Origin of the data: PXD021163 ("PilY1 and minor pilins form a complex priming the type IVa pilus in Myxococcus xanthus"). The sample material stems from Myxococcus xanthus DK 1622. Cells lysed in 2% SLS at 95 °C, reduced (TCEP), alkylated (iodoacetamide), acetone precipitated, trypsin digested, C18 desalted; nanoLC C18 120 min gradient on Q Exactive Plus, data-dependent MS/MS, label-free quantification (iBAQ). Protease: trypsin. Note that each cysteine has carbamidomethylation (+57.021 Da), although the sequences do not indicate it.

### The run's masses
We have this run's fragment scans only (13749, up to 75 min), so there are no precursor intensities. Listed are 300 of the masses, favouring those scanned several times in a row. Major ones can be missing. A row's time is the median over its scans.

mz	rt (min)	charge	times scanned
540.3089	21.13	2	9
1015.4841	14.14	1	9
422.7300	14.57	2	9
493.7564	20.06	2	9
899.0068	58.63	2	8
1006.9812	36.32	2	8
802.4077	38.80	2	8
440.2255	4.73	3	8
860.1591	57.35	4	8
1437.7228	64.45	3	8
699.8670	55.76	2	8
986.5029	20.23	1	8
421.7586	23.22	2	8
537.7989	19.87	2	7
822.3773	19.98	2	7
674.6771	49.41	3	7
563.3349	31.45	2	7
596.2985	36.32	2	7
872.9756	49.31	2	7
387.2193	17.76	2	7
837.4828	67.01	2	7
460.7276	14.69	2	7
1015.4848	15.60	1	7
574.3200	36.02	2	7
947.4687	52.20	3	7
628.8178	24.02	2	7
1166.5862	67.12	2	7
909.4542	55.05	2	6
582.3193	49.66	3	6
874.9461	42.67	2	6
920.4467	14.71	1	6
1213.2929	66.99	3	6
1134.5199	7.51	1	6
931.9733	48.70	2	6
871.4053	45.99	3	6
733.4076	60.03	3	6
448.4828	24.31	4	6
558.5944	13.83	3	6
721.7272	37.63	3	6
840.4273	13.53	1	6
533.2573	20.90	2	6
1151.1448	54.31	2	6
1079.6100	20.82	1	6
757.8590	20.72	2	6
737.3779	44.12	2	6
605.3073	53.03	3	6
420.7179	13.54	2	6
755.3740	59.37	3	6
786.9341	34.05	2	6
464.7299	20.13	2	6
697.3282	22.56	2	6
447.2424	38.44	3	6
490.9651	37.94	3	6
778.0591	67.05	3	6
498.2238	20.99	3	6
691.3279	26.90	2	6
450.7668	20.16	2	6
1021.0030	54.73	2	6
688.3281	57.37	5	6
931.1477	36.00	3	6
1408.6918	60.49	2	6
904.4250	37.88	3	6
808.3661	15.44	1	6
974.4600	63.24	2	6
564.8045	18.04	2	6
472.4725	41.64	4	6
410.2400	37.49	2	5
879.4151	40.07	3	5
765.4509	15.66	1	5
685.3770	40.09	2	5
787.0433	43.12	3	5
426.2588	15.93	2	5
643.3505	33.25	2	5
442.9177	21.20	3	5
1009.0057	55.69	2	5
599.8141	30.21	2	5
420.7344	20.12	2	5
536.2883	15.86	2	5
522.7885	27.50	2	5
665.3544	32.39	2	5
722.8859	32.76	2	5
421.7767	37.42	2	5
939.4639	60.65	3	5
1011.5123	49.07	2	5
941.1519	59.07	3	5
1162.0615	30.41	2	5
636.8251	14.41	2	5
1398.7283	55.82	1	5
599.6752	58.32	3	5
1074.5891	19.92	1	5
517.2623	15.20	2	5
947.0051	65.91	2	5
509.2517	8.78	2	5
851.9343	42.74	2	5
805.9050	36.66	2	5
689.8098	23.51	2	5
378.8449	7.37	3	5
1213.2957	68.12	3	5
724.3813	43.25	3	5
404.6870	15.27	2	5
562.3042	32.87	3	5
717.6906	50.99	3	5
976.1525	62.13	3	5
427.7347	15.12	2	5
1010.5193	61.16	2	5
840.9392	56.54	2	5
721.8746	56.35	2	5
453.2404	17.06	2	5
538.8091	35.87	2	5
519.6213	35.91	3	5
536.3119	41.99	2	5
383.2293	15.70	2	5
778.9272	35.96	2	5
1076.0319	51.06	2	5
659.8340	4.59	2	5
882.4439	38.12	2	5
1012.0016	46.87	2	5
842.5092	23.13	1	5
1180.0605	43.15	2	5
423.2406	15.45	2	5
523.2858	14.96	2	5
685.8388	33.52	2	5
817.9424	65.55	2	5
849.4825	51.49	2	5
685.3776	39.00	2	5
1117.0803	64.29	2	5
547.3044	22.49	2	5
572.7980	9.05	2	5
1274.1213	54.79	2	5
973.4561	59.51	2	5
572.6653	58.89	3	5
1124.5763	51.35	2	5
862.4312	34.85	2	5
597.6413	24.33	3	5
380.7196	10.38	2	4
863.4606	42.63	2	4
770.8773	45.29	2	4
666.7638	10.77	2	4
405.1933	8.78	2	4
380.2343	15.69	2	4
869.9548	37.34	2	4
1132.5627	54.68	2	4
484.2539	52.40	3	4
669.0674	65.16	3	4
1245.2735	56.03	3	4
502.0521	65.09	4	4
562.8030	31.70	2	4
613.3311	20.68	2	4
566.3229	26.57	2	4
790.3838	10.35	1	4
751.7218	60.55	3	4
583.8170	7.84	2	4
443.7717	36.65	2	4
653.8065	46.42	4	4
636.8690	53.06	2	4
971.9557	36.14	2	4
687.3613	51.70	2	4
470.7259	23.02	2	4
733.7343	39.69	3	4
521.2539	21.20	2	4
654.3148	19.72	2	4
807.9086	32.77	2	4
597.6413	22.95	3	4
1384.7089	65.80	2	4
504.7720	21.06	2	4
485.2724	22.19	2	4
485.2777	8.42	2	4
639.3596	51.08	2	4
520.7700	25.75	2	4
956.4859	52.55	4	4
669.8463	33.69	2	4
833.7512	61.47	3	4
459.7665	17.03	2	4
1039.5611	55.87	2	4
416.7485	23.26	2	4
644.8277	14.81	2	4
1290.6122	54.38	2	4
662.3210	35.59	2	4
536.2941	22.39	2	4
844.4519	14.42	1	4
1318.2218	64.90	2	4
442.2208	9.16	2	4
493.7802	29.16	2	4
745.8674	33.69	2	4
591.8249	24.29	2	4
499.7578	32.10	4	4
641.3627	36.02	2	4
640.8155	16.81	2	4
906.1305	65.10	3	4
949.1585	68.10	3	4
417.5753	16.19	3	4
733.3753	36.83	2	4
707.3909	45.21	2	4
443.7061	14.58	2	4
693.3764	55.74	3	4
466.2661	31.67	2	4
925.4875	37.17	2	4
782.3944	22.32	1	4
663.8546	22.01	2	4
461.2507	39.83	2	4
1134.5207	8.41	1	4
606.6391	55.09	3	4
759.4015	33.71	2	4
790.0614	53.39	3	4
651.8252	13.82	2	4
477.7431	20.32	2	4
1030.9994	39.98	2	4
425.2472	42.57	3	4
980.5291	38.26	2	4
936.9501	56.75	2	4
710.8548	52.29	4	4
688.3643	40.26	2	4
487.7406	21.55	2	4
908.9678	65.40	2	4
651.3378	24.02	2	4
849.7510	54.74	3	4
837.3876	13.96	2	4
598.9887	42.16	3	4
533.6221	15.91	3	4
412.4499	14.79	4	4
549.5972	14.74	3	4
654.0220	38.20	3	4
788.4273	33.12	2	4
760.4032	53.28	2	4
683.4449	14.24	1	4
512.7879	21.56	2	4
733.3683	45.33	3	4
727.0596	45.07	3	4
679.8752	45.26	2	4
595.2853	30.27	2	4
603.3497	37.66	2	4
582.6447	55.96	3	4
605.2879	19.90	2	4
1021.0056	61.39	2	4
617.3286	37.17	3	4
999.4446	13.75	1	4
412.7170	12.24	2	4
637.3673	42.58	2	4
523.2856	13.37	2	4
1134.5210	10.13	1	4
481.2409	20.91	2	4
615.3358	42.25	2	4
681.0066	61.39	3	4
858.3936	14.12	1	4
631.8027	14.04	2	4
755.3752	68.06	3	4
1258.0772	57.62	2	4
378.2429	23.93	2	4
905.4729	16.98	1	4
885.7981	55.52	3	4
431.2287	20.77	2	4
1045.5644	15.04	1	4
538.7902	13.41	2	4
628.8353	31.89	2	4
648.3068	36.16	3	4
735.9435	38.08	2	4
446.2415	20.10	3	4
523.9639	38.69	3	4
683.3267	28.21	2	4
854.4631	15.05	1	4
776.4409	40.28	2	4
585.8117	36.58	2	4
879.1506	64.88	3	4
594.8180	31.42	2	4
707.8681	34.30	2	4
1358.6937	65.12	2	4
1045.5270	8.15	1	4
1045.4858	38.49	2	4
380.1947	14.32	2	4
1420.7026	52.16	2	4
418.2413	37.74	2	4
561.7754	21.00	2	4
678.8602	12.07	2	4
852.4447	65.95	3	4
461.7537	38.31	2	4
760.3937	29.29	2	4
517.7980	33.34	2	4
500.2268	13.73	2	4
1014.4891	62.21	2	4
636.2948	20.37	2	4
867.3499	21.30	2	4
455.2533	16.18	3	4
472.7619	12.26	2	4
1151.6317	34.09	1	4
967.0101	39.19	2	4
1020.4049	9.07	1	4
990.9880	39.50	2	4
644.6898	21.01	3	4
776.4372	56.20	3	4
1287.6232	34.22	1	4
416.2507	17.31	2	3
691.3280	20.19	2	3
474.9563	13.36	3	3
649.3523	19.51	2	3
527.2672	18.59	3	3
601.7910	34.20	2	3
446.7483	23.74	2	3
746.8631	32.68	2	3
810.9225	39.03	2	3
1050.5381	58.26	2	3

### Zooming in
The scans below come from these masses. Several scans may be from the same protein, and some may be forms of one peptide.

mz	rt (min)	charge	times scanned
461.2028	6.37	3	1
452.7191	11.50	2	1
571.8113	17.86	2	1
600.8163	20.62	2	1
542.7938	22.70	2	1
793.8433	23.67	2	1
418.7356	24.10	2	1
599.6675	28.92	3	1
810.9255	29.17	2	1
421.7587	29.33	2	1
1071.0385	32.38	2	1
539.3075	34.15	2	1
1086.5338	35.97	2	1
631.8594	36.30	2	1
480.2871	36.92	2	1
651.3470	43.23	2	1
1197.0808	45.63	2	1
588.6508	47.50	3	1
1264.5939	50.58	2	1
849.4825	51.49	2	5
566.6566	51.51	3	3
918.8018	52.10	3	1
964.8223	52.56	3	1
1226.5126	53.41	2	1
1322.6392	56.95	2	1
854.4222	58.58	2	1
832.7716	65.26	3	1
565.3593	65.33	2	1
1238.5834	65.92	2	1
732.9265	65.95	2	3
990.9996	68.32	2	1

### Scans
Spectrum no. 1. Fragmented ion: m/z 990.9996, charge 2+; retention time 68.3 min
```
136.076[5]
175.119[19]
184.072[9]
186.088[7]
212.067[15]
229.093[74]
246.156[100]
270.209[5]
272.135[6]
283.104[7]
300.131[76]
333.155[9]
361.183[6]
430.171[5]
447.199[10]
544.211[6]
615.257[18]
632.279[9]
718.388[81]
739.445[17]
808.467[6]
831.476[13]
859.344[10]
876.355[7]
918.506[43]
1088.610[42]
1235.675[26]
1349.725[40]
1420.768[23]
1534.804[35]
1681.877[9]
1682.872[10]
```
Fragment ions:
| m/z | ion |
|---|---|
| 246.156 | y2 |
| 718.388 | y6 |
| 300.131 | b3 |
| 229.093 | b2 |
| 918.506 | y8 |
| 1088.610 | y10 |
| 1349.725 | y12 |
| 1534.804 | y14 |
| 1235.675 | y11 |
| 1420.768 | y13 |
| 175.119 | y1 |
| 615.257 | b6-NH3 |
| 212.067 | b2-NH3 |
| 831.476 | y7 |
| 1682.872 | y15 M+1 |
| 447.199 | b4 |
| 333.155 | internal NAF |
| 1681.877 | y15 |
| 632.279 | b6 |
| 283.104 | b3-NH3 |
| 186.088 | internal NA |
| 361.183 | y3 |
| 272.135 | a3 |
| 544.211 | b5-NH3 |
| 430.171 | b4-NH3 |
Shortlist: {"NNAFNANFVASLPLFDAR": 0.50, "NNAFNANFVASIPLFDAR": 0.50}
The sequence fits with Ile and with Leu.
From: Efflux transporter, outer membrane efflux protein (MXAN_3905, Q1D5I8)

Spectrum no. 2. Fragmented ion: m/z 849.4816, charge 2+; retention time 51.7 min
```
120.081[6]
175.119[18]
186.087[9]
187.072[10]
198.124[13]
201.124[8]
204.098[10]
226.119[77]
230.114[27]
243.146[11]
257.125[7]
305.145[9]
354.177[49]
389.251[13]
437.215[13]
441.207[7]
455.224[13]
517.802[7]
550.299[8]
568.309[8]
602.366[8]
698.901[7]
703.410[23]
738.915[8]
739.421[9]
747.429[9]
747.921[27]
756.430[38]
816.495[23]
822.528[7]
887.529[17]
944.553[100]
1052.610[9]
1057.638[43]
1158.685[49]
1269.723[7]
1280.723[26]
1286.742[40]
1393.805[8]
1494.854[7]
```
Fragment ions:
| m/z | ion |
|---|---|
| 944.553 | y9 |
| 226.119 | internal PQ |
| 354.177 | internal PQQ |
| 1158.685 | y11 |
| 1057.638 | y10 |
| 1286.742 | y12 |
| 756.430 | y14^2+ |
| 230.114 | internal QT |
| 747.921 | y14-NH3^2+ |
| 816.495 | y7 |
| 703.410 | y6 |
| 175.119 | y1 |
| 887.529 | y8 |
| 389.251 | y3 |
| 198.124 | internal PQ-CO |
| 455.224 | internal PQQT |
| 747.429 | y14-H2O^2+ |
| 201.124 | internal VT |
| 568.309 | internal PQQTL |
| 602.366 | y5 |
| 441.207 | internal SPQQ |
| 698.901 | y13-H2O^2+ |
| 1269.723 | y12-NH3 |
| 257.125 | internal QQ |
Shortlist: {"VSPQQTLGALTNVTLR": 0.50, "VSPQQTIGALTNVTLR": 0.50}
The sequence fits with Ile and with Leu.
From: Lipoprotein (MXAN_5450, Q1D180)

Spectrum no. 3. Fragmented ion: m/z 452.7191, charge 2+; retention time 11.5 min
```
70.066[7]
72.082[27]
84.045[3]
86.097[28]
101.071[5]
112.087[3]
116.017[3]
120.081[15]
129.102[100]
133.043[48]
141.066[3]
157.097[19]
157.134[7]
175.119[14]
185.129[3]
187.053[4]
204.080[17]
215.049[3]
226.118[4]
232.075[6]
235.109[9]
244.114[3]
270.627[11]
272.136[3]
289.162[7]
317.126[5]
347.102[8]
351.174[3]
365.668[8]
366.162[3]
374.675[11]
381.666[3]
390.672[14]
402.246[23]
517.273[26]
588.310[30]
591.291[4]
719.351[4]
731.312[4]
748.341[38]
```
Fragment ions:
| m/z | ion |
|---|---|
| 129.102 | a2 |
| 133.043 | imm. C(cam) |
| 748.341 | y6 |
| 588.310 | y5 |
| 86.097 | imm. L/I |
| 72.082 | imm. V |
| 517.273 | y4 |
| 402.246 | y3 |
| 157.097 | b2 |
| 204.080 | internal CA-CO |
| 175.119 | y1 |
| 374.675 | y6^2+ |
| 365.668 | y6-H2O^2+ |
| 347.102 | internal CAD |
| 289.162 | y2 |
| 232.075 | internal CA |
| 317.126 | b3 |
| 731.312 | y6-NH3 |
| 112.087 | imm. R-NH3 |
| 272.136 | y2-NH3 |
| 366.162 | y6-NH3^2+ |
Shortlist: {"GVCADLNR": 0.99}
From: Lipoprotein (MXAN_5450, Q1D180)

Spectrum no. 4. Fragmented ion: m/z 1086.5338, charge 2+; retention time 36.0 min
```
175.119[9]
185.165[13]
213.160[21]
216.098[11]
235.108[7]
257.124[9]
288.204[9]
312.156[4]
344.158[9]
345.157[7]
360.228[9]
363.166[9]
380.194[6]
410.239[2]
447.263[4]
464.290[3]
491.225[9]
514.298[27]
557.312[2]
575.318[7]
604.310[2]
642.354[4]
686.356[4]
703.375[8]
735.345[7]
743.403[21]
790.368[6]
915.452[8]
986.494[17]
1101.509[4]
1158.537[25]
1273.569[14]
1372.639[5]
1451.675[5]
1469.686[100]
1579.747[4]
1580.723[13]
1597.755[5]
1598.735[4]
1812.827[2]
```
Fragment ions:
| m/z | ion |
|---|---|
| 1469.686 | y14 |
| 514.298 | y4 |
| 1158.537 | y11 |
| 743.403 | y6 |
| 213.160 | b2 |
| 986.494 | y9 |
| 1273.569 | y12 |
| 1580.723 | y15-NH3 |
| 185.165 | a2 |
| 216.098 | internal SQ |
| 363.166 | internal FSQ |
| 491.225 | internal FSQQ |
| 288.204 | y2 |
| 175.119 | y1 |
| 257.124 | internal QQ |
| 344.158 | internal SQQ |
| 360.228 | b3 |
| 703.375 | b6 |
| 915.452 | y8 |
| 575.318 | b5 |
| 345.157 | internal FSQ-H2O |
| 235.108 | internal FS |
| 735.345 | y14^2+ |
| 790.368 | y15-H2O^2+ |
| 1451.675 | y14-H2O |
| 1597.755 | y15 |
| 1372.639 | y13 |
| 1579.747 | y15-H2O |
| 1101.509 | y10 |
| 312.156 | internal PVD |
| 447.263 | b4 |
| 686.356 | b6-NH3 |
| 642.354 | y5 |
| 557.312 | b5-H2O |
| 1812.827 | y17 |
Shortlist: {"LVFSQQPVDGDAGDTQPELR": 0.50, "LVFSQQPVDGDAGDTQPEIR": 0.50}
The sequence fits with Ile and with Leu.
From: Bacterial Ig-like domain (Group 1)/fibronectin type III domain protein (MXAN_5837, Q1D049)

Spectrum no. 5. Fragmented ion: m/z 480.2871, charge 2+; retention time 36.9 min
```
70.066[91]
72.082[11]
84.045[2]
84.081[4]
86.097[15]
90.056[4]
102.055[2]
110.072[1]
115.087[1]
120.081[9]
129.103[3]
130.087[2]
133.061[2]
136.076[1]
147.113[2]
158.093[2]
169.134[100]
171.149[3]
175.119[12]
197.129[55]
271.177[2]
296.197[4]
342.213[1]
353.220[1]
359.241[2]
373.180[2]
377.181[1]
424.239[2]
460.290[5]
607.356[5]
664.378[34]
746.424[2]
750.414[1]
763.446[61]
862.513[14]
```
Fragment ions:
| m/z | ion |
|---|---|
| 169.134 | a2 |
| 70.066 | imm. P |
| 763.446 | y7 |
| 197.129 | b2 |
| 664.378 | y6 |
| 86.097 | imm. L/I |
| 862.513 | y8 |
| 175.119 | y1 |
| 72.082 | imm. V |
| 120.081 | imm. F |
| 460.290 | y4 |
| 607.356 | y5 |
| 296.197 | b3 |
| 158.093 | y1-NH3 |
| 359.241 | y3 |
| 271.177 | y2-NH3 |
| 746.424 | y7-NH3 |
| 353.220 | b4 |
| 342.213 | y3-NH3 |
| 377.181 | internal GFTA |
Shortlist: {"PVVGFTALR": 0.99}
From: Bacterial Ig-like domain (Group 1)/fibronectin type III domain protein (MXAN_5837, Q1D049)

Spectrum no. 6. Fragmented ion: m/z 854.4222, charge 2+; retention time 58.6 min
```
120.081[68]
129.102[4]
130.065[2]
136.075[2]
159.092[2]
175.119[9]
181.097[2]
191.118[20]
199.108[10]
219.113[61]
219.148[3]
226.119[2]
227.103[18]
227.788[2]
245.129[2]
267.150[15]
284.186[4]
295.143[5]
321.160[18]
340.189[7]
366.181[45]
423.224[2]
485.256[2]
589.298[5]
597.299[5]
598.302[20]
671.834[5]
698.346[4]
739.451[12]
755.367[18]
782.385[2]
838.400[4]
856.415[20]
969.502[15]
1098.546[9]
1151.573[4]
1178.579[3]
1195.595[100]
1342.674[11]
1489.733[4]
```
Fragment ions:
| m/z | ion |
|---|---|
| 1195.595 | y11 |
| 120.081 | imm. F |
| 219.113 | b2 |
| 366.181 | b3 |
| 598.302 | y11^2+ |
| 191.118 | a2 |
| 856.415 | y8 |
| 227.103 | internal PE |
| 755.367 | y7 |
| 969.502 | y9 |
| 267.150 | internal FF-CO |
| 1342.674 | y12 |
| 199.108 | internal PE-CO |
| 1098.546 | y10 |
| 175.119 | y1 |
| 340.189 | internal PEL |
| 671.834 | y12^2+ |
| 597.299 | y5 |
| 295.143 | internal FF |
| 589.298 | y11-H2O^2+ |
| 698.346 | y6 |
| 838.400 | y8-H2O |
| 1489.733 | y13 |
| 1178.579 | y11-NH3 |
| 245.129 | internal FP |
| 136.075 | imm. Y |
| 485.256 | y9^2+ |
Shortlist: {"AFFFPELTGTGTYTR": 0.99}
From: Efflux transporter, outer membrane efflux protein (MXAN_3905, Q1D5I8)

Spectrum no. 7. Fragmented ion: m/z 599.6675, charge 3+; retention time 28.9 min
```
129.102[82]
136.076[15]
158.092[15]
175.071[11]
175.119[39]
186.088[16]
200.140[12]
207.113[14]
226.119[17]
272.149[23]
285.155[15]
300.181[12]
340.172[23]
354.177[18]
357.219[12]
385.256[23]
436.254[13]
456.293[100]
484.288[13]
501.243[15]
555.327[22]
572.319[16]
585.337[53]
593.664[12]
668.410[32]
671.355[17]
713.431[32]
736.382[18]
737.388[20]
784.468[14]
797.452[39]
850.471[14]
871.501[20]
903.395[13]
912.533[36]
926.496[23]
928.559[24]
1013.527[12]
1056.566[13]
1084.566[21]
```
Fragment ions:
| m/z | ion |
|---|---|
| 456.293 | y4 |
| 585.337 | y5 |
| 175.119 | y1 |
| 797.452 | b7 |
| 668.410 | b6 |
| 713.431 | y6 |
| 926.496 | b8 |
| 555.327 | b5 |
| 1084.566 | b10 |
| 871.501 | y8 |
| 671.355 | b12^2+ |
| 158.092 | y1-NH3 |
| 784.468 | y7 |
| 1056.566 | a10 |
| 484.288 | b4 |
| 436.254 | y8^2+ |
| 357.219 | y6^2+ |
| 1013.527 | b9 |
| 200.140 | internal AK |
| 593.664 | p-H2O^3+ |
Shortlist: {"LRVDALEESAKEPLAR": 0.99}
From: Efflux transporter, outer membrane efflux protein (MXAN_3905, Q1D5I8)

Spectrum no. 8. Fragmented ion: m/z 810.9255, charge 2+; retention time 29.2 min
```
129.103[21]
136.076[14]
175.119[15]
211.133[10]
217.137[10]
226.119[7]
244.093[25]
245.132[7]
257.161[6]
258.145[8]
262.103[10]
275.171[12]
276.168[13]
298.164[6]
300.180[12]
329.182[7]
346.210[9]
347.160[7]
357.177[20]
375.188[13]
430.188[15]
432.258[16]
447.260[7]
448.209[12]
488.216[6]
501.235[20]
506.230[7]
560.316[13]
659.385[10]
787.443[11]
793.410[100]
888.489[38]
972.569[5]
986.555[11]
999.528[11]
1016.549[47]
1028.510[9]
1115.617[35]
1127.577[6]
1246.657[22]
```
Fragment ions:
| m/z | ion |
|---|---|
| 1016.549 | y9 |
| 888.489 | y8 |
| 1115.617 | y10 |
| 244.093 | b3-H2O |
| 1246.657 | y11 |
| 357.177 | b4-H2O |
| 432.258 | y4 |
| 175.119 | y1 |
| 375.188 | b4 |
| 560.316 | y5 |
| 276.168 | y2 |
| 787.443 | y7 |
| 999.528 | y9-NH3 |
| 217.137 | internal LM-CO |
| 659.385 | y6 |
| 262.103 | b3 |
| 258.145 | internal GVT |
| 506.230 | b5 |
| 245.132 | internal LM |
| 329.182 | internal VQT |
| 488.216 | b5-H2O |
Shortlist: {"SSSLMVQTQVQGVTR": 0.99}
From: Bacterial Ig-like domain (Group 1)/fibronectin type III domain protein (MXAN_5837, Q1D049)

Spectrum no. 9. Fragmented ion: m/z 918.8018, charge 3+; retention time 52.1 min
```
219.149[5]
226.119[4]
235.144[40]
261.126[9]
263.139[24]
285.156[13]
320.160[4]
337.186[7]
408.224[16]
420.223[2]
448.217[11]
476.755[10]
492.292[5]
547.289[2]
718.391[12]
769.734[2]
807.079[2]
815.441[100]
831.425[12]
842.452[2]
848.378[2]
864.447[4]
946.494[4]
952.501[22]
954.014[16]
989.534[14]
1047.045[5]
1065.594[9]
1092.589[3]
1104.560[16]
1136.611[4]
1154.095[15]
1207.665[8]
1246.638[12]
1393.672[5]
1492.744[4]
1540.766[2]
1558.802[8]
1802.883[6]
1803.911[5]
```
Fragment ions:
| m/z | ion |
|---|---|
| 815.441 | y7 |
| 235.144 | a2 |
| 263.139 | b2 |
| 952.501 | y8 |
| 954.014 | y17^2+ |
| 408.224 | y7^2+ |
| 1104.560 | y20^2+ |
| 1154.095 | y21^2+ |
| 989.534 | y18^2+ |
| 285.156 | internal VGQ |
| 831.425 | y23^3+ |
| 718.391 | y6 |
| 1246.638 | y23^2+ |
| 448.217 | b4 |
| 476.755 | y8^2+ |
| 1065.594 | y9 |
| 1207.665 | y11 |
| 1802.883 | b17 |
| 492.292 | y4 |
| 1047.045 | y19^2+ |
| 1136.611 | y10 |
| 864.447 | y24^3+ |
| 320.160 | b3 |
| 848.378 | b8 |
| 420.223 | a4 |
| 547.289 | b5 |
Shortlist: {"YVGQVDDAPMKETIAALHPPEGFLR": 0.99}
From: Lipoprotein (MXAN_2722, Q1D8T4)

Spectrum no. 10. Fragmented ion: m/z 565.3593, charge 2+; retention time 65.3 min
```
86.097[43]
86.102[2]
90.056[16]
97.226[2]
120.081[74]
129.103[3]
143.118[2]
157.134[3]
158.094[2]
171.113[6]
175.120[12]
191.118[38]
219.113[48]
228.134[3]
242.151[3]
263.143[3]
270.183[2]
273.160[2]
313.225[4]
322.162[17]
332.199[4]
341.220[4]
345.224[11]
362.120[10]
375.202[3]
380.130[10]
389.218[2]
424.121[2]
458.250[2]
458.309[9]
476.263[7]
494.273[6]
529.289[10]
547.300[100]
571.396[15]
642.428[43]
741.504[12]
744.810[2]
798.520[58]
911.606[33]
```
Fragment ions:
| m/z | ion |
|---|---|
| 120.081 | imm. F |
| 798.520 | y8 |
| 219.113 | b2 |
| 86.097 | imm. L/I |
| 642.428 | y6 |
| 191.118 | a2 |
| 911.606 | y9 |
| 571.396 | y5 |
| 175.120 | y1 |
| 741.504 | y7 |
| 345.224 | y3 |
| 458.309 | y4 |
| 171.113 | internal LG |
| 341.220 | internal ALGV |
| 332.199 | b3 |
| 228.134 | internal GVA |
| 242.151 | internal ALG |
| 389.218 | b4 |
| 158.094 | y1-NH3 |
| 270.183 | internal LGV |
| 143.118 | internal LG-CO |
Shortlist: {"FALGVALLGLR": 0.99}
From: Efflux transporter, outer membrane efflux protein (MXAN_3905, Q1D5I8)

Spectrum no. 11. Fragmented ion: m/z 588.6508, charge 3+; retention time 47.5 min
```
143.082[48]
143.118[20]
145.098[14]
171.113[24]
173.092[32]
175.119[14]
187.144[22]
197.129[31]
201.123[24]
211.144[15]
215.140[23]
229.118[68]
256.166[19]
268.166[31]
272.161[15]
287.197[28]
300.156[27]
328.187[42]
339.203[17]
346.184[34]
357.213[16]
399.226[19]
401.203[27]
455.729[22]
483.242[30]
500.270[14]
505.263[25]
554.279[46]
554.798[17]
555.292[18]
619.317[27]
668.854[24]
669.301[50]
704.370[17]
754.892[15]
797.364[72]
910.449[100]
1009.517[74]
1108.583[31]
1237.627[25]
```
Fragment ions:
| m/z | ion |
|---|---|
| 910.449 | y8 |
| 1009.517 | y9 |
| 797.364 | y7 |
| 229.118 | internal VE |
| 669.301 | y6 |
| 143.082 | b2 |
| 554.279 | y5 |
| 328.187 | internal VEV |
| 346.184 | y3 |
| 173.092 | internal TA |
| 1108.583 | y10 |
| 197.129 | internal LT-H2O |
| 483.242 | y4 |
| 300.156 | internal AVE |
| 401.203 | internal TAVE |
| 619.317 | y11^2+ |
| 505.263 | y9^2+ |
| 1237.627 | y11 |
| 171.113 | internal AV |
| 201.123 | internal VE-CO |
| 668.854 | y12^2+ |
| 215.140 | internal LT |
| 455.729 | y8^2+ |
| 187.144 | internal LT-CO |
| 143.118 | internal AV-CO |
| 256.166 | b3 |
| 399.226 | internal AVEV |
| 339.203 | b4-H2O |
| 704.370 | y13^2+ |
| 554.798 | y10^2+ |
| 357.213 | b4 |
| 272.161 | internal TAV |
| 754.892 | y14^2+ |
| 175.119 | y1 |
| 145.098 | internal TA-CO |
Shortlist: {"AALTAVEVVLQDAHGNR": 0.99}
From: Bacterial Ig-like domain (Group 1)/fibronectin type III domain protein (MXAN_5837, Q1D049)

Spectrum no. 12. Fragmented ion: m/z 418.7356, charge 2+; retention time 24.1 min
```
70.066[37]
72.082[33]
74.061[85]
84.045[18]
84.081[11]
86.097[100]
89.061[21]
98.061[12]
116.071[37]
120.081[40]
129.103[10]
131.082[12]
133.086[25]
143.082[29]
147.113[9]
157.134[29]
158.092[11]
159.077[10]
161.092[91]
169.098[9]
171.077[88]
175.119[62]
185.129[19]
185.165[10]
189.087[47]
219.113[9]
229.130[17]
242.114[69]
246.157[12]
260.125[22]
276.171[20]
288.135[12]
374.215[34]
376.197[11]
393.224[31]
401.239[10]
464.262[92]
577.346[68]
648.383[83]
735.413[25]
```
Fragment ions:
| m/z | ion |
|---|---|
| 86.097 | imm. L/I |
| 464.262 | y4 |
| 161.092 | a2 |
| 171.077 | b2-H2O |
| 74.061 | a1 |
| 648.383 | y6 |
| 242.114 | b3-H2O |
| 577.346 | y5 |
| 175.119 | y1 |
| 189.087 | b2 |
| 120.081 | imm. F |
| 393.224 | y3 |
| 157.134 | internal AL-CO |
| 735.413 | y7 |
| 260.125 | b3 |
| 185.129 | internal AL |
| 229.130 | y2-NH3 |
| 246.157 | y2 |
| 131.082 | internal SA-CO |
| 158.092 | y1-NH3 |
| 376.197 | y3-NH3 |
| 159.077 | internal SA |
| 219.113 | internal AF |
Shortlist: {"TSALAFAR": 0.99}
From: Bacterial Ig-like domain (Group 1)/fibronectin type III domain protein (MXAN_5837, Q1D049)

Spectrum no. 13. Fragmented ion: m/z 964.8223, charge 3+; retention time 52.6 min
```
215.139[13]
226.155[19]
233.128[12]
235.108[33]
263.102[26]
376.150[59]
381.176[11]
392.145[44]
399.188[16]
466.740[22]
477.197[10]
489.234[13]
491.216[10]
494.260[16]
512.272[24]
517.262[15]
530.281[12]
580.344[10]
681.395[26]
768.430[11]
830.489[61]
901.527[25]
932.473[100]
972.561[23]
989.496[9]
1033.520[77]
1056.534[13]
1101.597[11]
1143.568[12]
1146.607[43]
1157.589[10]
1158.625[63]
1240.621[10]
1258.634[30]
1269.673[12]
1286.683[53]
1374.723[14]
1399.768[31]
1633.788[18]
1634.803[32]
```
Fragment ions:
| m/z | ion |
|---|---|
| 932.473 | y7 |
| 1033.520 | y8 |
| 376.150 | internal PYD |
| 392.145 | b3 |
| 1146.607 | y9 |
| 235.108 | a2 |
| 1634.803 | b15 M+1 |
| 1258.634 | b12 |
| 263.102 | b2 |
| 466.740 | y7^2+ |
| 226.155 | internal PK |
| 1633.788 | b15 |
| 517.262 | y8^2+ |
| 1374.723 | y11 |
| 489.234 | internal PYDI |
| 215.139 | internal IT |
| 477.197 | internal TPYD |
| 491.216 | b4 |
| 1240.621 | b12-H2O |
| 1157.589 | b11 |
| 580.344 | internal PKPGTV |
Shortlist: {"DFEVSPKPGTVTPYDIITPYNHFVR": 0.90}
From: Phosphomannomutase/phosphoglucomutase (algC, Q1CYA1)

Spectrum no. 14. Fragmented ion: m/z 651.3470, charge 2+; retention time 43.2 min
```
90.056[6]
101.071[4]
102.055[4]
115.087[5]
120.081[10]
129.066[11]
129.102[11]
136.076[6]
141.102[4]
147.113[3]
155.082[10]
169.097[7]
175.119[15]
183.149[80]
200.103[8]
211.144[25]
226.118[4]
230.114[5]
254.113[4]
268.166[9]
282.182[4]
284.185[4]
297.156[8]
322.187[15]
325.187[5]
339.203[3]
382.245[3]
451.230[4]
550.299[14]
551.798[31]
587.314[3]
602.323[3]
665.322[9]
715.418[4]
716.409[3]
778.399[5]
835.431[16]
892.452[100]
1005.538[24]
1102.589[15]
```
Fragment ions:
| m/z | ion |
|---|---|
| 892.452 | y8 |
| 183.149 | internal PI-CO |
| 551.798 | y10^2+ |
| 211.144 | internal PI |
| 1005.538 | y9 |
| 835.431 | y7 |
| 322.187 | y2 |
| 1102.589 | y10 |
| 175.119 | y1 |
| 550.299 | y4 |
| 129.066 | b2 |
| 120.081 | imm. F |
| 268.166 | internal PIG |
| 665.322 | y5 |
| 297.156 | b4 |
| 200.103 | b3 |
| 169.097 | internal AP |
| 325.187 | internal PIGG |
| 101.071 | a2 |
| 226.118 | internal GAP |
| 141.102 | internal AP-CO |
| 282.182 | internal API |
| 451.230 | y3 |
| 102.055 | imm. E |
| 587.314 | y11^2+ |
| 339.203 | internal GAPI |
Shortlist: {"AGAPIGGLDVEFR": 0.99}
From: Bacterial Ig-like domain (Group 1)/fibronectin type III domain protein (MXAN_5837, Q1D049)

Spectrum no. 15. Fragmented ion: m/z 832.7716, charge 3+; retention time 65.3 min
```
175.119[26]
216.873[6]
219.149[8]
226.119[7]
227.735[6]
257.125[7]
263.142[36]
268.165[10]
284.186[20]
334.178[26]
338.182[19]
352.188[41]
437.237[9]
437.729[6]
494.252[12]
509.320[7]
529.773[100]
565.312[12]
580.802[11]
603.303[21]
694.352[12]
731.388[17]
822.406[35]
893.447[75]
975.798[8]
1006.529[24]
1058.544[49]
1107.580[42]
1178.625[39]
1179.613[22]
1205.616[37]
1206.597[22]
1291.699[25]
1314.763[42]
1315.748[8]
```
Fragment ions:
| m/z | ion |
|---|---|
| 529.773 | b10^2+ |
| 893.447 | y7 |
| 1058.544 | b10 |
| 1107.580 | y9 |
| 1178.625 | y10 |
| 1205.616 | b11 |
| 263.142 | internal VY |
| 822.406 | y6 |
| 175.119 | y1 |
| 1291.699 | y11 |
| 1006.529 | y8 |
| 603.303 | b11^2+ |
| 338.182 | y2 |
| 731.388 | b6 |
| 694.352 | y5 |
| 494.252 | b9^2+ |
| 565.312 | y4 |
| 580.802 | y10-H2O^2+ |
| 437.237 | b8^2+ |
| 257.125 | internal AAN |
Shortlist: {"RQIGFEAANAFLATLAQEQVYR": 0.99}
From: Efflux transporter, outer membrane efflux protein (MXAN_3905, Q1D5I8)

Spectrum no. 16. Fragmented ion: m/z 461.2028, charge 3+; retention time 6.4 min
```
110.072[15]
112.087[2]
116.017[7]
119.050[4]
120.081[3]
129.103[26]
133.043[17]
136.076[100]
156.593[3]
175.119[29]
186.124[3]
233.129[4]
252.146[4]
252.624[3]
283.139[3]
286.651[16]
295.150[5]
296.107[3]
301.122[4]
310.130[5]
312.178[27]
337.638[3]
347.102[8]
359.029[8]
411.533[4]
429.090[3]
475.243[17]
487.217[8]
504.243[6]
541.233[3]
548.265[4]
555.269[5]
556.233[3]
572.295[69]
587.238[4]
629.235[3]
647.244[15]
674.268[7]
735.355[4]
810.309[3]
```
Fragment ions:
| m/z | ion |
|---|---|
| 136.076 | imm. Y |
| 572.295 | y4 |
| 175.119 | y1 |
| 312.178 | y2 |
| 475.243 | y3 |
| 133.043 | imm. C(cam) |
| 286.651 | y4^2+ |
| 110.072 | imm. H |
| 647.244 | b6 |
| 347.102 | internal GEC |
| 487.217 | b5 |
| 555.269 | y4-NH3 |
| 295.150 | y2-NH3 |
| 735.355 | y5 |
| 283.139 | b3-H2O |
| 541.233 | y8^2+ |
| 629.235 | b6-H2O |
| 156.593 | y2^2+ |
| 810.309 | b7 |
| 186.124 | internal GK |
| 112.087 | imm. R-NH3 |
Shortlist: {"DGKGECYPYHR": 0.99}
From: Lipoprotein (MXAN_5450, Q1D180)

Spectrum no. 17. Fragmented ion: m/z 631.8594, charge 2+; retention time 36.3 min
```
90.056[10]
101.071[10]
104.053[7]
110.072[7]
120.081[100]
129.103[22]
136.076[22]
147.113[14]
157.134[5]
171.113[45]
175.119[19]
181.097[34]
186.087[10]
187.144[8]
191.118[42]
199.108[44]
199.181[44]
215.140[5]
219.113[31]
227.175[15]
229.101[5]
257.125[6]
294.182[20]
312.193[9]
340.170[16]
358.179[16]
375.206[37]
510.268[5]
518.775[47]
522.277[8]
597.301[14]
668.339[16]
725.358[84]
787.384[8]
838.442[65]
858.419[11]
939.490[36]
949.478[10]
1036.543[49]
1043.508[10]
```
Fragment ions:
| m/z | ion |
|---|---|
| 725.358 | y7 |
| 838.442 | y8 |
| 1036.543 | y10 |
| 518.775 | y10^2+ |
| 171.113 | internal LG |
| 199.108 | internal PT |
| 199.181 | a2 |
| 939.490 | y9 |
| 181.097 | internal PT-H2O |
| 136.076 | imm. Y |
| 294.182 | internal LPT-H2O |
| 175.119 | y1 |
| 668.339 | y6 |
| 227.175 | b2 |
| 597.301 | y5 |
| 312.193 | internal LPT |
| 187.144 | internal TL-CO |
| 215.140 | internal TL |
| 510.268 | y4 |
Shortlist: {"LLPTLGASATYR": 0.99}
From: Efflux transporter, outer membrane efflux protein (MXAN_3905, Q1D5I8)

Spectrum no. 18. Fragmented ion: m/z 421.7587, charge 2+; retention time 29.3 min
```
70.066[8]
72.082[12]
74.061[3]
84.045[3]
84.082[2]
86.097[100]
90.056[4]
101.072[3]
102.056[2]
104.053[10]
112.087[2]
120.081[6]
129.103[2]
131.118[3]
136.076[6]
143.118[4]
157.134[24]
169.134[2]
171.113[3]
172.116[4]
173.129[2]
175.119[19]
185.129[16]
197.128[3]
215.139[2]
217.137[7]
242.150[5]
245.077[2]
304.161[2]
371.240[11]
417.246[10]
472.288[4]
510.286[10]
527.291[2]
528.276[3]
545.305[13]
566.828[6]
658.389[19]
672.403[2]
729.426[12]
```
Fragment ions:
| m/z | ion |
|---|---|
| 86.097 | imm. L/I |
| 157.134 | a2 |
| 175.119 | y1 |
| 658.389 | y5 |
| 185.129 | b2 |
| 545.305 | y4 |
| 729.426 | y6 |
| 417.246 | y3 |
| 242.150 | internal LQ |
| 84.045 | imm. E-H2O |
| 528.276 | y4-NH3 |
| 101.072 | imm. Q |
| 102.056 | imm. E |
| 112.087 | imm. R-NH3 |
| 304.161 | y2 |
| 527.291 | y4-H2O |
Shortlist: {"LALQLER": 0.99}
From: Methylenetetrahydrofolate reductase (metF, Q1D7X5)

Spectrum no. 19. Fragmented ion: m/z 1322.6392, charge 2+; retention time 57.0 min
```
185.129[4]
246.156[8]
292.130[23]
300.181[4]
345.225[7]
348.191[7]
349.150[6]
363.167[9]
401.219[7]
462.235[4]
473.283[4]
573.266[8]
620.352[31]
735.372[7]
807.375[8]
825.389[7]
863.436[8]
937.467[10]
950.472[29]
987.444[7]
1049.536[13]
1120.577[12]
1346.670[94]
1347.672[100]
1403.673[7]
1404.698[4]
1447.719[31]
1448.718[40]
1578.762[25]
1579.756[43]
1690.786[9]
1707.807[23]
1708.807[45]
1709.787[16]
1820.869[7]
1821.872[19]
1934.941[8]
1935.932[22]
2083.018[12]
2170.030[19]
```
Fragment ions:
| m/z | ion |
|---|---|
| 1347.672 | y13 M+1 |
| 1346.670 | y13 |
| 1708.807 | y16 M+1 |
| 1579.756 | y15 M+1 |
| 1448.718 | y14 M+1 |
| 1447.719 | y14 |
| 620.352 | y5 |
| 950.472 | y9 |
| 1578.762 | y15 |
| 1707.807 | y16 |
| 292.130 | internal YQ |
| 1049.536 | y10 |
| 1120.577 | y11 |
| 937.467 | b8 |
| 1690.786 | y16-NH3 |
| 363.167 | internal AYQ |
| 1934.941 | y18 |
| 807.375 | b7-NH3 |
| 246.156 | y2 |
| 863.436 | y8 |
| 345.225 | y3 |
| 735.372 | y6 |
| 348.191 | b3 |
| 1820.869 | y17 |
| 349.150 | internal SFN |
| 462.235 | internal SFNL |
| 185.129 | b2 |
| 473.283 | y4 |
Shortlist: {"IAYQSFNLEMTPEAVSGADFQVAR": 0.99}
From: Uncharacterized protein (MXAN_0339, Q1DFG0)

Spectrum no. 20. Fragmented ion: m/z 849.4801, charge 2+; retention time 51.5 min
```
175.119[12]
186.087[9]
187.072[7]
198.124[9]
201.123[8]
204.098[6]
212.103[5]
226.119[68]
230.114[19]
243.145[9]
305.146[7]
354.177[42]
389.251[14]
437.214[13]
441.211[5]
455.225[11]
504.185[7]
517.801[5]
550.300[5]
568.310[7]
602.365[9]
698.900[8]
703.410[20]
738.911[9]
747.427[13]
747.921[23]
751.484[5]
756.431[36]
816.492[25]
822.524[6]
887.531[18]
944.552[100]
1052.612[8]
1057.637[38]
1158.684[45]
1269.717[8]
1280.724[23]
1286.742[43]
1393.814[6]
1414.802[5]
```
Fragment ions:
| m/z | ion |
|---|---|
| 944.552 | y9 |
| 226.119 | internal PQ |
| 1158.684 | y11 |
| 1286.742 | y12 |
| 354.177 | internal PQQ |
| 1057.637 | y10 |
| 756.431 | y14^2+ |
| 816.492 | y7 |
| 747.921 | y14-NH3^2+ |
| 703.410 | y6 |
| 230.114 | internal QT |
| 887.531 | y8 |
| 389.251 | y3 |
| 747.427 | y14-H2O^2+ |
| 175.119 | y1 |
| 455.225 | internal PQQT |
| 198.124 | internal PQ-CO |
| 602.365 | y5 |
| 698.900 | y13-H2O^2+ |
| 1269.717 | y12-NH3 |
| 201.123 | internal VT |
| 568.310 | internal PQQTL |
| 441.211 | internal SPQQ |
| 212.103 | internal QT-H2O |
| 1414.802 | y13 |
Shortlist: {"VSPQQTLGALTNVTLR": 0.50, "VSPQQTIGALTNVTLR": 0.50}
The sequence fits with Ile and with Leu.
From: Lipoprotein (MXAN_5450, Q1D180)

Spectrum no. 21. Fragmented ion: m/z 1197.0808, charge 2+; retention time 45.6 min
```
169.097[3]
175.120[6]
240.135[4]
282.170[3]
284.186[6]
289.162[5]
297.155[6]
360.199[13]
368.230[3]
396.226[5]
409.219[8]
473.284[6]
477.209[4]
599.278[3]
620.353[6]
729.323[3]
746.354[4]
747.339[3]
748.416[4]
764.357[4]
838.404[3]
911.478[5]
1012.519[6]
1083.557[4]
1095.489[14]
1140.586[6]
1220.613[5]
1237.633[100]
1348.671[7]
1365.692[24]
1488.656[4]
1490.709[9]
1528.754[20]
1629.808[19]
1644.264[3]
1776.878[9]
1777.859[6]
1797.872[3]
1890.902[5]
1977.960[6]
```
Fragment ions:
| m/z | ion |
|---|---|
| 1237.633 | y11 |
| 1365.692 | y12 |
| 1528.754 | y13 |
| 1629.808 | y14 |
| 360.199 | y3 |
| 1776.878 | y15 |
| 1348.671 | y12-NH3 |
| 1140.586 | y10 |
| 1977.960 | y17 |
| 175.120 | y1 |
| 620.353 | y5 |
| 473.284 | y4 |
| 1012.519 | y8 |
| 289.162 | y2 |
| 1890.902 | y16 |
| 1220.613 | y11-NH3 |
| 911.478 | y7 |
| 764.357 | b8 |
| 748.416 | y6 |
| 746.354 | b8-H2O |
| 1083.557 | y9 |
| 747.339 | b8-NH3 |
| 599.278 | b7-H2O |
Shortlist: {"TSVGASNFTYQPGATYQFIANR": 0.99}
From: Lipoprotein (MXAN_2722, Q1D8T4)

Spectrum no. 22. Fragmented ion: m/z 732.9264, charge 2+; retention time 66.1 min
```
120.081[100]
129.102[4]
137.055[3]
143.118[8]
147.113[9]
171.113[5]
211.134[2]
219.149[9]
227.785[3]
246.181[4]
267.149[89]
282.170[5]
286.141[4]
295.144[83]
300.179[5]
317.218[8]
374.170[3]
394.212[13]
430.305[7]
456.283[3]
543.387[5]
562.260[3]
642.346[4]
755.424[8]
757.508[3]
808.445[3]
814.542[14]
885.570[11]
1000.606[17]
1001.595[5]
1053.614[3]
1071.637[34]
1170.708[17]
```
Fragment ions:
| m/z | ion |
|---|---|
| 120.081 | imm. F |
| 267.149 | a2 |
| 295.144 | b2 |
| 1071.637 | y11 |
| 1000.606 | y10 |
| 1170.708 | y12 |
| 814.542 | y8 |
| 394.212 | b3 |
| 885.570 | y9 |
| 147.113 | y1 |
| 317.218 | y3 |
| 143.118 | internal VA-CO |
| 430.305 | y4 |
| 171.113 | internal VA |
| 543.387 | y5 |
| 286.141 | internal VAD |
| 129.102 | y1-H2O |
| 246.181 | y2 |
| 562.260 | b5-H2O |
| 757.508 | y7 |
Shortlist: {"FFVADAGTLLLAVK": 0.99}
From: Lipoprotein (MXAN_5450, Q1D180)

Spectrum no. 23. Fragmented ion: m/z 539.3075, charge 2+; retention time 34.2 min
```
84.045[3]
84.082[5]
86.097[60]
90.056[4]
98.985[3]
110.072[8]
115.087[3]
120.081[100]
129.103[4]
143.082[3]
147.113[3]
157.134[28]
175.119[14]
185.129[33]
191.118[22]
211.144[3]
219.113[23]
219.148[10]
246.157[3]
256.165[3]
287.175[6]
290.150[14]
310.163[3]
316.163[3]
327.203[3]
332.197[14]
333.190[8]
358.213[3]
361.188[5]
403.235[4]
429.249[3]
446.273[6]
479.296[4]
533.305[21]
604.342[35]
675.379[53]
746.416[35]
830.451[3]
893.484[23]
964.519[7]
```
Fragment ions:
| m/z | ion |
|---|---|
| 120.081 | imm. F |
| 86.097 | imm. L/I |
| 675.379 | y7 |
| 746.416 | y8 |
| 604.342 | y6 |
| 185.129 | b2 |
| 157.134 | a2 |
| 893.484 | y9 |
| 219.113 | internal AF |
| 191.118 | internal AF-CO |
| 533.305 | y5 |
| 175.119 | y1 |
| 332.197 | b3 |
| 290.150 | internal AFA |
| 333.190 | y3 |
| 964.519 | y10 |
| 446.273 | y4 |
| 361.188 | internal AFAA |
| 403.235 | b4 |
| 316.163 | y3-NH3 |
| 115.087 | internal AA-CO |
| 143.082 | internal AA |
| 429.249 | y4-NH3 |
| 246.157 | y2 |
Shortlist: {"LAFAAASLSAR": 0.99}
From: Bacterial Ig-like domain (Group 1)/fibronectin type III domain protein (MXAN_5837, Q1D049)

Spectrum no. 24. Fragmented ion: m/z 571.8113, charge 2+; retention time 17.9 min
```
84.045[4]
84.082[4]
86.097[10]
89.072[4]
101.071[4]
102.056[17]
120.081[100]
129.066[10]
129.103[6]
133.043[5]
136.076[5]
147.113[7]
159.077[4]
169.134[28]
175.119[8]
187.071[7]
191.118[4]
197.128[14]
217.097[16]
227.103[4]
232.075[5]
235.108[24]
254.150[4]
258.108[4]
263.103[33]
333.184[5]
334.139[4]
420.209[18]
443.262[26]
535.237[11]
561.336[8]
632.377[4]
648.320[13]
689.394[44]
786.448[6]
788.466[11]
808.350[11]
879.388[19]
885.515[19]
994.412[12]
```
Fragment ions:
| m/z | ion |
|---|---|
| 689.394 | y7 |
| 443.262 | y9^2+ |
| 885.515 | y9 |
| 102.056 | imm. E |
| 788.466 | y8 |
| 129.066 | b2 |
| 561.336 | y5 |
| 175.119 | y1 |
| 84.045 | imm. E-H2O |
| 258.108 | b3 |
| 632.377 | y6 |
| 254.150 | internal PVG |
| 101.071 | a2 |
Shortlist: {"AGEPVGATVSVR": 0.99}
From: Bacterial Ig-like domain (Group 1)/fibronectin type III domain protein (MXAN_5837, Q1D049)

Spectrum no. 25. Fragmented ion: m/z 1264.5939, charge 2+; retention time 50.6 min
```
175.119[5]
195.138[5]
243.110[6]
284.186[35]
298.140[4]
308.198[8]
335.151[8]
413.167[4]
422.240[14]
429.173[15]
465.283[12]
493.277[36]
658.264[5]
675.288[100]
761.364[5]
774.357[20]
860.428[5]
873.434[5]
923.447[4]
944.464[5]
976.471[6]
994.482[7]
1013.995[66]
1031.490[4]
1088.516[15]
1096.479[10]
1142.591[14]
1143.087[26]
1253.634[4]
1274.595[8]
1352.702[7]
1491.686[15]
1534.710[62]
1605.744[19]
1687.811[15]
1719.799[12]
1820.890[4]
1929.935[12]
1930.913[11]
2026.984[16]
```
Fragment ions:
| m/z | ion |
|---|---|
| 675.288 | y6 |
| 1013.995 | y19^2+ |
| 1534.710 | y14 |
| 493.277 | internal PPLNA |
| 774.357 | y7 |
| 1605.744 | y15 |
| 2026.984 | y19 |
| 1088.516 | y11 |
| 422.240 | internal PPLN |
| 1719.799 | y16 |
| 1929.935 | y18 |
| 1274.595 | y12 |
| 335.151 | y2 |
| 308.198 | internal PPL |
| 994.482 | b10 |
| 976.471 | b10-H2O |
| 873.434 | y8 |
| 944.464 | y9 |
| 658.264 | y6-NH3 |
| 175.119 | y1 |
| 413.167 | b4-H2O |
| 1031.490 | y10 |
| 298.140 | b3-H2O |
| 923.447 | b9 |
Shortlist: {"ESVDAPPLNAPYWGSAVVPGGECR": 0.99}
From: Lipoprotein (MXAN_5450, Q1D180)

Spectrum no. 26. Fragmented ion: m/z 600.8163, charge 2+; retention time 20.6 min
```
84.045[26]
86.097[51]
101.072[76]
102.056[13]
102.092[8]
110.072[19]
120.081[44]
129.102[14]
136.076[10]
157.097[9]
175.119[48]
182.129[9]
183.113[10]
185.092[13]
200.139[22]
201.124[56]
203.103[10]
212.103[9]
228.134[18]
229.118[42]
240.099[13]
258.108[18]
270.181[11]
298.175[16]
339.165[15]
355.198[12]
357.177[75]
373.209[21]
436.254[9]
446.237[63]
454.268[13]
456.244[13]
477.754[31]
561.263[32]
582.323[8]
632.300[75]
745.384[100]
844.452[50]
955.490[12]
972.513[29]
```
Fragment ions:
| m/z | ion |
|---|---|
| 745.384 | y7 |
| 101.072 | imm. Q |
| 632.300 | y6 |
| 357.177 | b3 |
| 446.237 | y4 |
| 201.124 | a2 |
| 86.097 | imm. L/I |
| 844.452 | y8 |
| 175.119 | y1 |
| 229.118 | b2 |
| 561.263 | y5 |
| 477.754 | y9-H2O^2+ |
| 972.513 | y9 |
| 84.045 | imm. E-H2O |
| 200.139 | internal QV-CO |
| 258.108 | internal EQ |
| 228.134 | internal QV |
| 339.165 | b3-H2O |
| 129.102 | internal GV-CO |
| 240.099 | internal EQ-H2O |
| 102.056 | imm. E |
| 456.244 | b4 |
| 955.490 | y9-NH3 |
| 157.097 | internal GV |
Shortlist: {"VEQVLADGVDR": 0.99}
From: Bacterial Ig-like domain (Group 1)/fibronectin type III domain protein (MXAN_5837, Q1D049)

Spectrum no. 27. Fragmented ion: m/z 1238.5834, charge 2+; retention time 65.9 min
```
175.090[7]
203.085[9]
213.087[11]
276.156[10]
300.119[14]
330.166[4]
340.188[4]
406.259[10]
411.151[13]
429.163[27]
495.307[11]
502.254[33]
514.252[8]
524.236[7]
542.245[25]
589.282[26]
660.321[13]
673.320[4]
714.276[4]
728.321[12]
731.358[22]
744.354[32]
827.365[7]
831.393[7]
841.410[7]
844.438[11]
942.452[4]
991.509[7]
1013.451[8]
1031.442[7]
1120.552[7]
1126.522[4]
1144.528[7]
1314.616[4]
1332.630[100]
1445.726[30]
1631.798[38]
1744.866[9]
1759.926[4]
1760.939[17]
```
Fragment ions:
| m/z | ion |
|---|---|
| 1332.630 | y12 |
| 1631.798 | y14 |
| 502.254 | y4 |
| 1445.726 | y13 |
| 429.163 | internal PDSE |
| 589.282 | y5 |
| 542.245 | internal PDSEI |
| 731.358 | y7 |
| 300.119 | internal PDS |
| 660.321 | y6 |
| 728.321 | internal PDSEIW |
| 213.087 | internal PD |
| 844.438 | y8 |
| 276.156 | y2 |
| 203.085 | b2 |
| 1744.866 | y15 |
| 1013.451 | b9-H2O |
| 991.509 | y9 |
| 827.365 | b8-H2O |
| 1031.442 | b9 |
| 1144.528 | b10 |
| 1120.552 | y10 |
| 175.090 | a2 |
| 714.276 | b7-H2O |
| 1126.522 | b10-H2O |
| 1314.616 | y12-H2O |
| 673.320 | internal PDEFLA |
| 330.166 | internal SEI |
Shortlist: {"AMTPDSEIWLPDEFLAASPEEK": 0.99}
From: Uncharacterized protein (MXAN_0339, Q1DFG0)

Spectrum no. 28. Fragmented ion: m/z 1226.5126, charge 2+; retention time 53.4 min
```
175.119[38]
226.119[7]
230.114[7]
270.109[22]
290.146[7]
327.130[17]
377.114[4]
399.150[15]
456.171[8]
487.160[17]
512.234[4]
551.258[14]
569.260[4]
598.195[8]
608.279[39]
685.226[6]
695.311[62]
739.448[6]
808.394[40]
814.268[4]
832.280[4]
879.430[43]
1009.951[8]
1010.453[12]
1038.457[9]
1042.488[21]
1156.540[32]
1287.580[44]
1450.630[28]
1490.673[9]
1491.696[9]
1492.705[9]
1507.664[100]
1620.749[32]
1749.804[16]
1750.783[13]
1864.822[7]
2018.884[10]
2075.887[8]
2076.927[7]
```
Fragment ions:
| m/z | ion |
|---|---|
| 1507.664 | y14 |
| 695.311 | y7 |
| 1287.580 | y12 |
| 879.430 | y9 |
| 808.394 | y8 |
| 608.279 | y6 |
| 175.119 | y1 |
| 1620.749 | y15 |
| 1156.540 | y11 |
| 1450.630 | y13 |
| 270.109 | internal PGD |
| 1042.488 | y10 |
| 327.130 | internal GPGD |
| 1749.804 | y16 |
| 399.150 | internal PGDE |
| 551.258 | y5 |
| 1010.453 | y19^2+ M+1 |
| 2018.884 | y19 |
| 1038.457 | y20^2+ |
| 1009.951 | y19^2+ |
| 290.146 | y2 |
| 1864.822 | y17 |
| 685.226 | b7-H2O |
| 377.114 | b3 |
| 512.234 | internal PGDEL |
| 832.280 | b8 |
| 569.260 | internal PGDELG |
| 814.268 | b8-H2O |
Shortlist: {"SECGPGDELGYMNYALSGGGFDR": 0.99}
From: Lipoprotein (MXAN_5450, Q1D180)

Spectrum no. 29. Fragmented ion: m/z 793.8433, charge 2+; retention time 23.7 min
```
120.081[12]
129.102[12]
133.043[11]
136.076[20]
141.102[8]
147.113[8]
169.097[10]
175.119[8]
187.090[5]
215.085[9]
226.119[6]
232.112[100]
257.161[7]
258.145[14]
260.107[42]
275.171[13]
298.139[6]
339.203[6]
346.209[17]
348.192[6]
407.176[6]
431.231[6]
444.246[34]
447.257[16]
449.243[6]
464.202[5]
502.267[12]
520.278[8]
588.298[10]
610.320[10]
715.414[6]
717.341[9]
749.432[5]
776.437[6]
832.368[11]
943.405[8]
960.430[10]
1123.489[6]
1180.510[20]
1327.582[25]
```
Fragment ions:
| m/z | ion |
|---|---|
| 232.112 | a2 |
| 260.107 | b2 |
| 444.246 | y4 |
| 1327.582 | y12 |
| 136.076 | imm. Y |
| 1180.510 | y11 |
| 258.145 | y2-H2O |
| 129.102 | y1-H2O |
| 120.081 | imm. F |
| 832.368 | y8 |
| 133.043 | a1 |
| 169.097 | internal PA |
| 588.298 | y6 |
| 960.430 | y9 |
| 717.341 | y7 |
| 147.113 | y1 |
| 141.102 | internal PA-CO |
| 943.405 | y9-NH3 |
| 407.176 | b3 |
| 1123.489 | y10 |
| 298.139 | internal PAE |
Shortlist: {"CVFGYQDEGSPAEK": 0.99}
From: Lipoprotein (MXAN_5450, Q1D180)

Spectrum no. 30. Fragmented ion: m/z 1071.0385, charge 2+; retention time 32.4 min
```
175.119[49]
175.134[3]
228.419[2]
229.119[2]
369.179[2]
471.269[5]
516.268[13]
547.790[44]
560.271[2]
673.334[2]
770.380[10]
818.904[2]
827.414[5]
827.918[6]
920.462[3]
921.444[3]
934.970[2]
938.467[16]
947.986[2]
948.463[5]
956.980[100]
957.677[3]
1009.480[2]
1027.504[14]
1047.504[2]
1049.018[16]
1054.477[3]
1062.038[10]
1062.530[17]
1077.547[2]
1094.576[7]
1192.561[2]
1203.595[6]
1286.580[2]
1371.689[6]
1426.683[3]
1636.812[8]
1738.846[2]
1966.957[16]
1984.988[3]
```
Fragment ions:
| m/z | ion |
|---|---|
| 956.980 | y18^2+ |
| 175.119 | y1 |
| 547.790 | y10^2+ |
| 1062.530 | p-NH3^2+ |
| 1966.957 | b19 |
| 938.467 | y9 |
| 1062.038 | p-H2O^2+ |
| 770.380 | y7 |
| 1636.812 | b16 |
| 1094.576 | y10 |
| 827.918 | y15^2+ M+1 |
| 1371.689 | b13 |
| 1203.595 | b11 |
| 827.414 | y15^2+ |
| 948.463 | y18-NH3^2+ |
| 920.462 | y9-H2O |
| 1426.683 | y13-NH3 |
| 921.444 | y17^2+ |
| 1077.547 | y10-NH3 |
| 229.119 | b2 |
| 560.271 | internal PLSFD |
| 1047.504 | b10 |
| 947.986 | y18-H2O^2+ |
| 818.904 | b16^2+ |
| 369.179 | b4-H2O |
| 1192.561 | y11-NH3 |
| 673.334 | y6 |
Shortlist: {"IDASTPLSFDRPAPPANTDR": 0.90}
From: Lipoprotein (MXAN_2722, Q1D8T4)

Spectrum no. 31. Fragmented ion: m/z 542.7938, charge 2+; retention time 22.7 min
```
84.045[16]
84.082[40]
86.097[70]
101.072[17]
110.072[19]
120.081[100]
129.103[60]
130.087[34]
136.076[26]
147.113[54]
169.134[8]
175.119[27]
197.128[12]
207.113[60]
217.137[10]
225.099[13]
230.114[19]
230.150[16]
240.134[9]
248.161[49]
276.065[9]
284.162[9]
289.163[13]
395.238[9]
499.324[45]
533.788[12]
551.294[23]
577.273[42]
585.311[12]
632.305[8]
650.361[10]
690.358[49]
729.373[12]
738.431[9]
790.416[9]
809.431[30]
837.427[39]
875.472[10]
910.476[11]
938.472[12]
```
Fragment ions:
| m/z | ion |
|---|---|
| 120.081 | imm. F |
| 86.097 | imm. L/I |
| 129.103 | y1-H2O |
| 147.113 | y1 |
| 248.161 | y2 |
| 690.358 | b6 |
| 577.273 | b5 |
| 84.082 | imm. K-NH3 |
| 837.427 | b7 |
| 130.087 | y1-NH3 |
| 809.431 | a7 |
| 136.076 | imm. Y |
| 84.045 | imm. E-H2O |
| 230.150 | y2-H2O |
| 938.472 | b8 |
| 533.788 | p-H2O^2+ |
| 910.476 | y8-H2O |
Shortlist: {"RAGYELFTK": 0.99}
From: Oxidoreductase, aldo/keto reductase family (MXAN_6482, Q1CYB9)

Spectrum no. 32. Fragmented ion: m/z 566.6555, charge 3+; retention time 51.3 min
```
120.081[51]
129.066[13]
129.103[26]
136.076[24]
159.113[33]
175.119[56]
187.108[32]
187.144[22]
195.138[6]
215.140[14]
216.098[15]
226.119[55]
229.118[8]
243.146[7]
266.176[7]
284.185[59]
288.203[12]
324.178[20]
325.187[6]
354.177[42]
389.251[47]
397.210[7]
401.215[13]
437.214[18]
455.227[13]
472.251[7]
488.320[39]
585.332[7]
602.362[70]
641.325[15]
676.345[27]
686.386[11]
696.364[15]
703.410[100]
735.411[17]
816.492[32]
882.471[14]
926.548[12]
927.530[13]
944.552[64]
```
Fragment ions:
| m/z | ion |
|---|---|
| 703.410 | y6 |
| 602.362 | y5 |
| 944.552 | y9 |
| 175.119 | y1 |
| 226.119 | internal PQ |
| 389.251 | y3 |
| 354.177 | internal PQQ |
| 488.320 | y4 |
| 159.113 | a2 |
| 187.108 | b2 |
| 816.492 | y7 |
| 187.144 | internal TL-CO |
| 216.098 | internal TN |
| 641.325 | b6 |
| 215.140 | internal TL |
| 882.471 | b9 |
| 129.066 | internal GA |
| 927.530 | y9-NH3 |
| 455.227 | internal PQQT |
| 288.203 | y2 |
| 926.548 | y9-H2O |
| 686.386 | y6-NH3 |
| 585.332 | y5-NH3 |
Shortlist: {"VSPQQTLGALTNVTLR": 0.50, "VSPQQTIGALTNVTLR": 0.50}
The sequence fits with Ile and with Leu.
From: Lipoprotein (MXAN_5450, Q1D180)

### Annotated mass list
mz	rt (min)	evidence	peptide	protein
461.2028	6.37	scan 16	DGKGECYPYHR	Lipoprotein (Q1D180)
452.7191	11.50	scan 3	GVCADLNR	Lipoprotein (Q1D180)
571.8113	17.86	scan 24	AGEPVGATVSVR	Bacterial Ig-like domain (Group 1)/fibronectin type III domain protein (Q1D049)
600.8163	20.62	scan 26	VEQVLADGVDR	Bacterial Ig-like domain (Group 1)/fibronectin type III domain protein (Q1D049)
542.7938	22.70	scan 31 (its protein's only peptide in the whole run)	RAGYELFTK	Oxidoreductase, aldo/keto reductase family (Q1CYB9) (rests on one peptide)
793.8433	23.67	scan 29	CVFGYQDEGSPAEK	Lipoprotein (Q1D180)
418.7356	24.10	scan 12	TSALAFAR	Bacterial Ig-like domain (Group 1)/fibronectin type III domain protein (Q1D049)
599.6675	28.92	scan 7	LRVDALEESAKEPLAR	Efflux transporter, outer membrane efflux protein (Q1D5I8)
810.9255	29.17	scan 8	SSSLMVQTQVQGVTR	Bacterial Ig-like domain (Group 1)/fibronectin type III domain protein (Q1D049)
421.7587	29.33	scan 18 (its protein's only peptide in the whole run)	LALQLER	metF (rests on one peptide)
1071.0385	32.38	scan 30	IDASTPLSFDRPAPPANTDR	Lipoprotein (Q1D8T4)
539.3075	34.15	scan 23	LAFAAASLSAR	Bacterial Ig-like domain (Group 1)/fibronectin type III domain protein (Q1D049)
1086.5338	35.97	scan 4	LVFSQQPVDGDAGDTQPELR (I or L uncertain)	Bacterial Ig-like domain (Group 1)/fibronectin type III domain protein (Q1D049)
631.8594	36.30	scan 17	LLPTLGASATYR	Efflux transporter, outer membrane efflux protein (Q1D5I8)
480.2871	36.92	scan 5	PVVGFTALR	Bacterial Ig-like domain (Group 1)/fibronectin type III domain protein (Q1D049)
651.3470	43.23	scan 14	AGAPIGGLDVEFR	Bacterial Ig-like domain (Group 1)/fibronectin type III domain protein (Q1D049)
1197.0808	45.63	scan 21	TSVGASNFTYQPGATYQFIANR	Lipoprotein (Q1D8T4)
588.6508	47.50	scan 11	AALTAVEVVLQDAHGNR	Bacterial Ig-like domain (Group 1)/fibronectin type III domain protein (Q1D049)
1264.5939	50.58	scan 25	ESVDAPPLNAPYWGSAVVPGGECR	Lipoprotein (Q1D180)
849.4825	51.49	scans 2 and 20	VSPQQTLGALTNVTLR (I or L uncertain)	Lipoprotein (Q1D180)
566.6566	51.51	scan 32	VSPQQTLGALTNVTLR (I or L uncertain)	Lipoprotein (Q1D180)
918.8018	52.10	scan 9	YVGQVDDAPMKETIAALHPPEGFLR	Lipoprotein (Q1D8T4)
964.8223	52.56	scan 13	DFEVSPKPGTVTPYDIITPYNHFVR	algC
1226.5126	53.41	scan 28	SECGPGDELGYMNYALSGGGFDR	Lipoprotein (Q1D180)
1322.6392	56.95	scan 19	IAYQSFNLEMTPEAVSGADFQVAR	Uncharacterized protein (Q1DFG0)
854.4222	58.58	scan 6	AFFFPELTGTGTYTR	Efflux transporter, outer membrane efflux protein (Q1D5I8)
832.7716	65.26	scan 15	RQIGFEAANAFLATLAQEQVYR	Efflux transporter, outer membrane efflux protein (Q1D5I8)
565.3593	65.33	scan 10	FALGVALLGLR	Efflux transporter, outer membrane efflux protein (Q1D5I8)
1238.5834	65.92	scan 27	AMTPDSEIWLPDEFLAASPEEK	Uncharacterized protein (Q1DFG0)
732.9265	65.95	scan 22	FFVADAGTLLLAVK	Lipoprotein (Q1D180)
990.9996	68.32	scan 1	NNAFNANFVASLPLFDAR (I or L uncertain)	Efflux transporter, outer membrane efflux protein (Q1D5I8)

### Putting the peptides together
- Scans 1, 6, 7, 10, 15 and 17: 6 peptides of Efflux transporter, outer membrane efflux protein (MXAN_3905, Q1D5I8). These scans cover residues 96-110, 129-146, 170-191, 297-324 and 447-457 of its 469 residues.
- Scans 2, 3, 16, 20, 22, 25, 28, 29 and 32: 7 peptides of Lipoprotein (MXAN_5450, Q1D180). These scans cover residues 126-193, 343-361 and 364-386 of its 396 residues.
- Scans 4, 5, 8, 11, 12, 14, 23, 24 and 26: 9 peptides of Bacterial Ig-like domain (Group 1)/fibronectin type III domain protein (MXAN_5837, Q1D049). These scans cover residues 54-64, 139-147, 151-174, 354-361, 370-386, 554-588 and 883-894 of its 1854 residues.
- Scans 9, 21 and 30: 3 peptides of Lipoprotein (MXAN_2722, Q1D8T4). These scans cover residues 142-163 and 168-212 of its 308 residues.
- Scans 19 and 27: 2 peptides of Uncharacterized protein (MXAN_0339, Q1DFG0). These scans cover residues 37-60 and 152-173 of its 181 residues.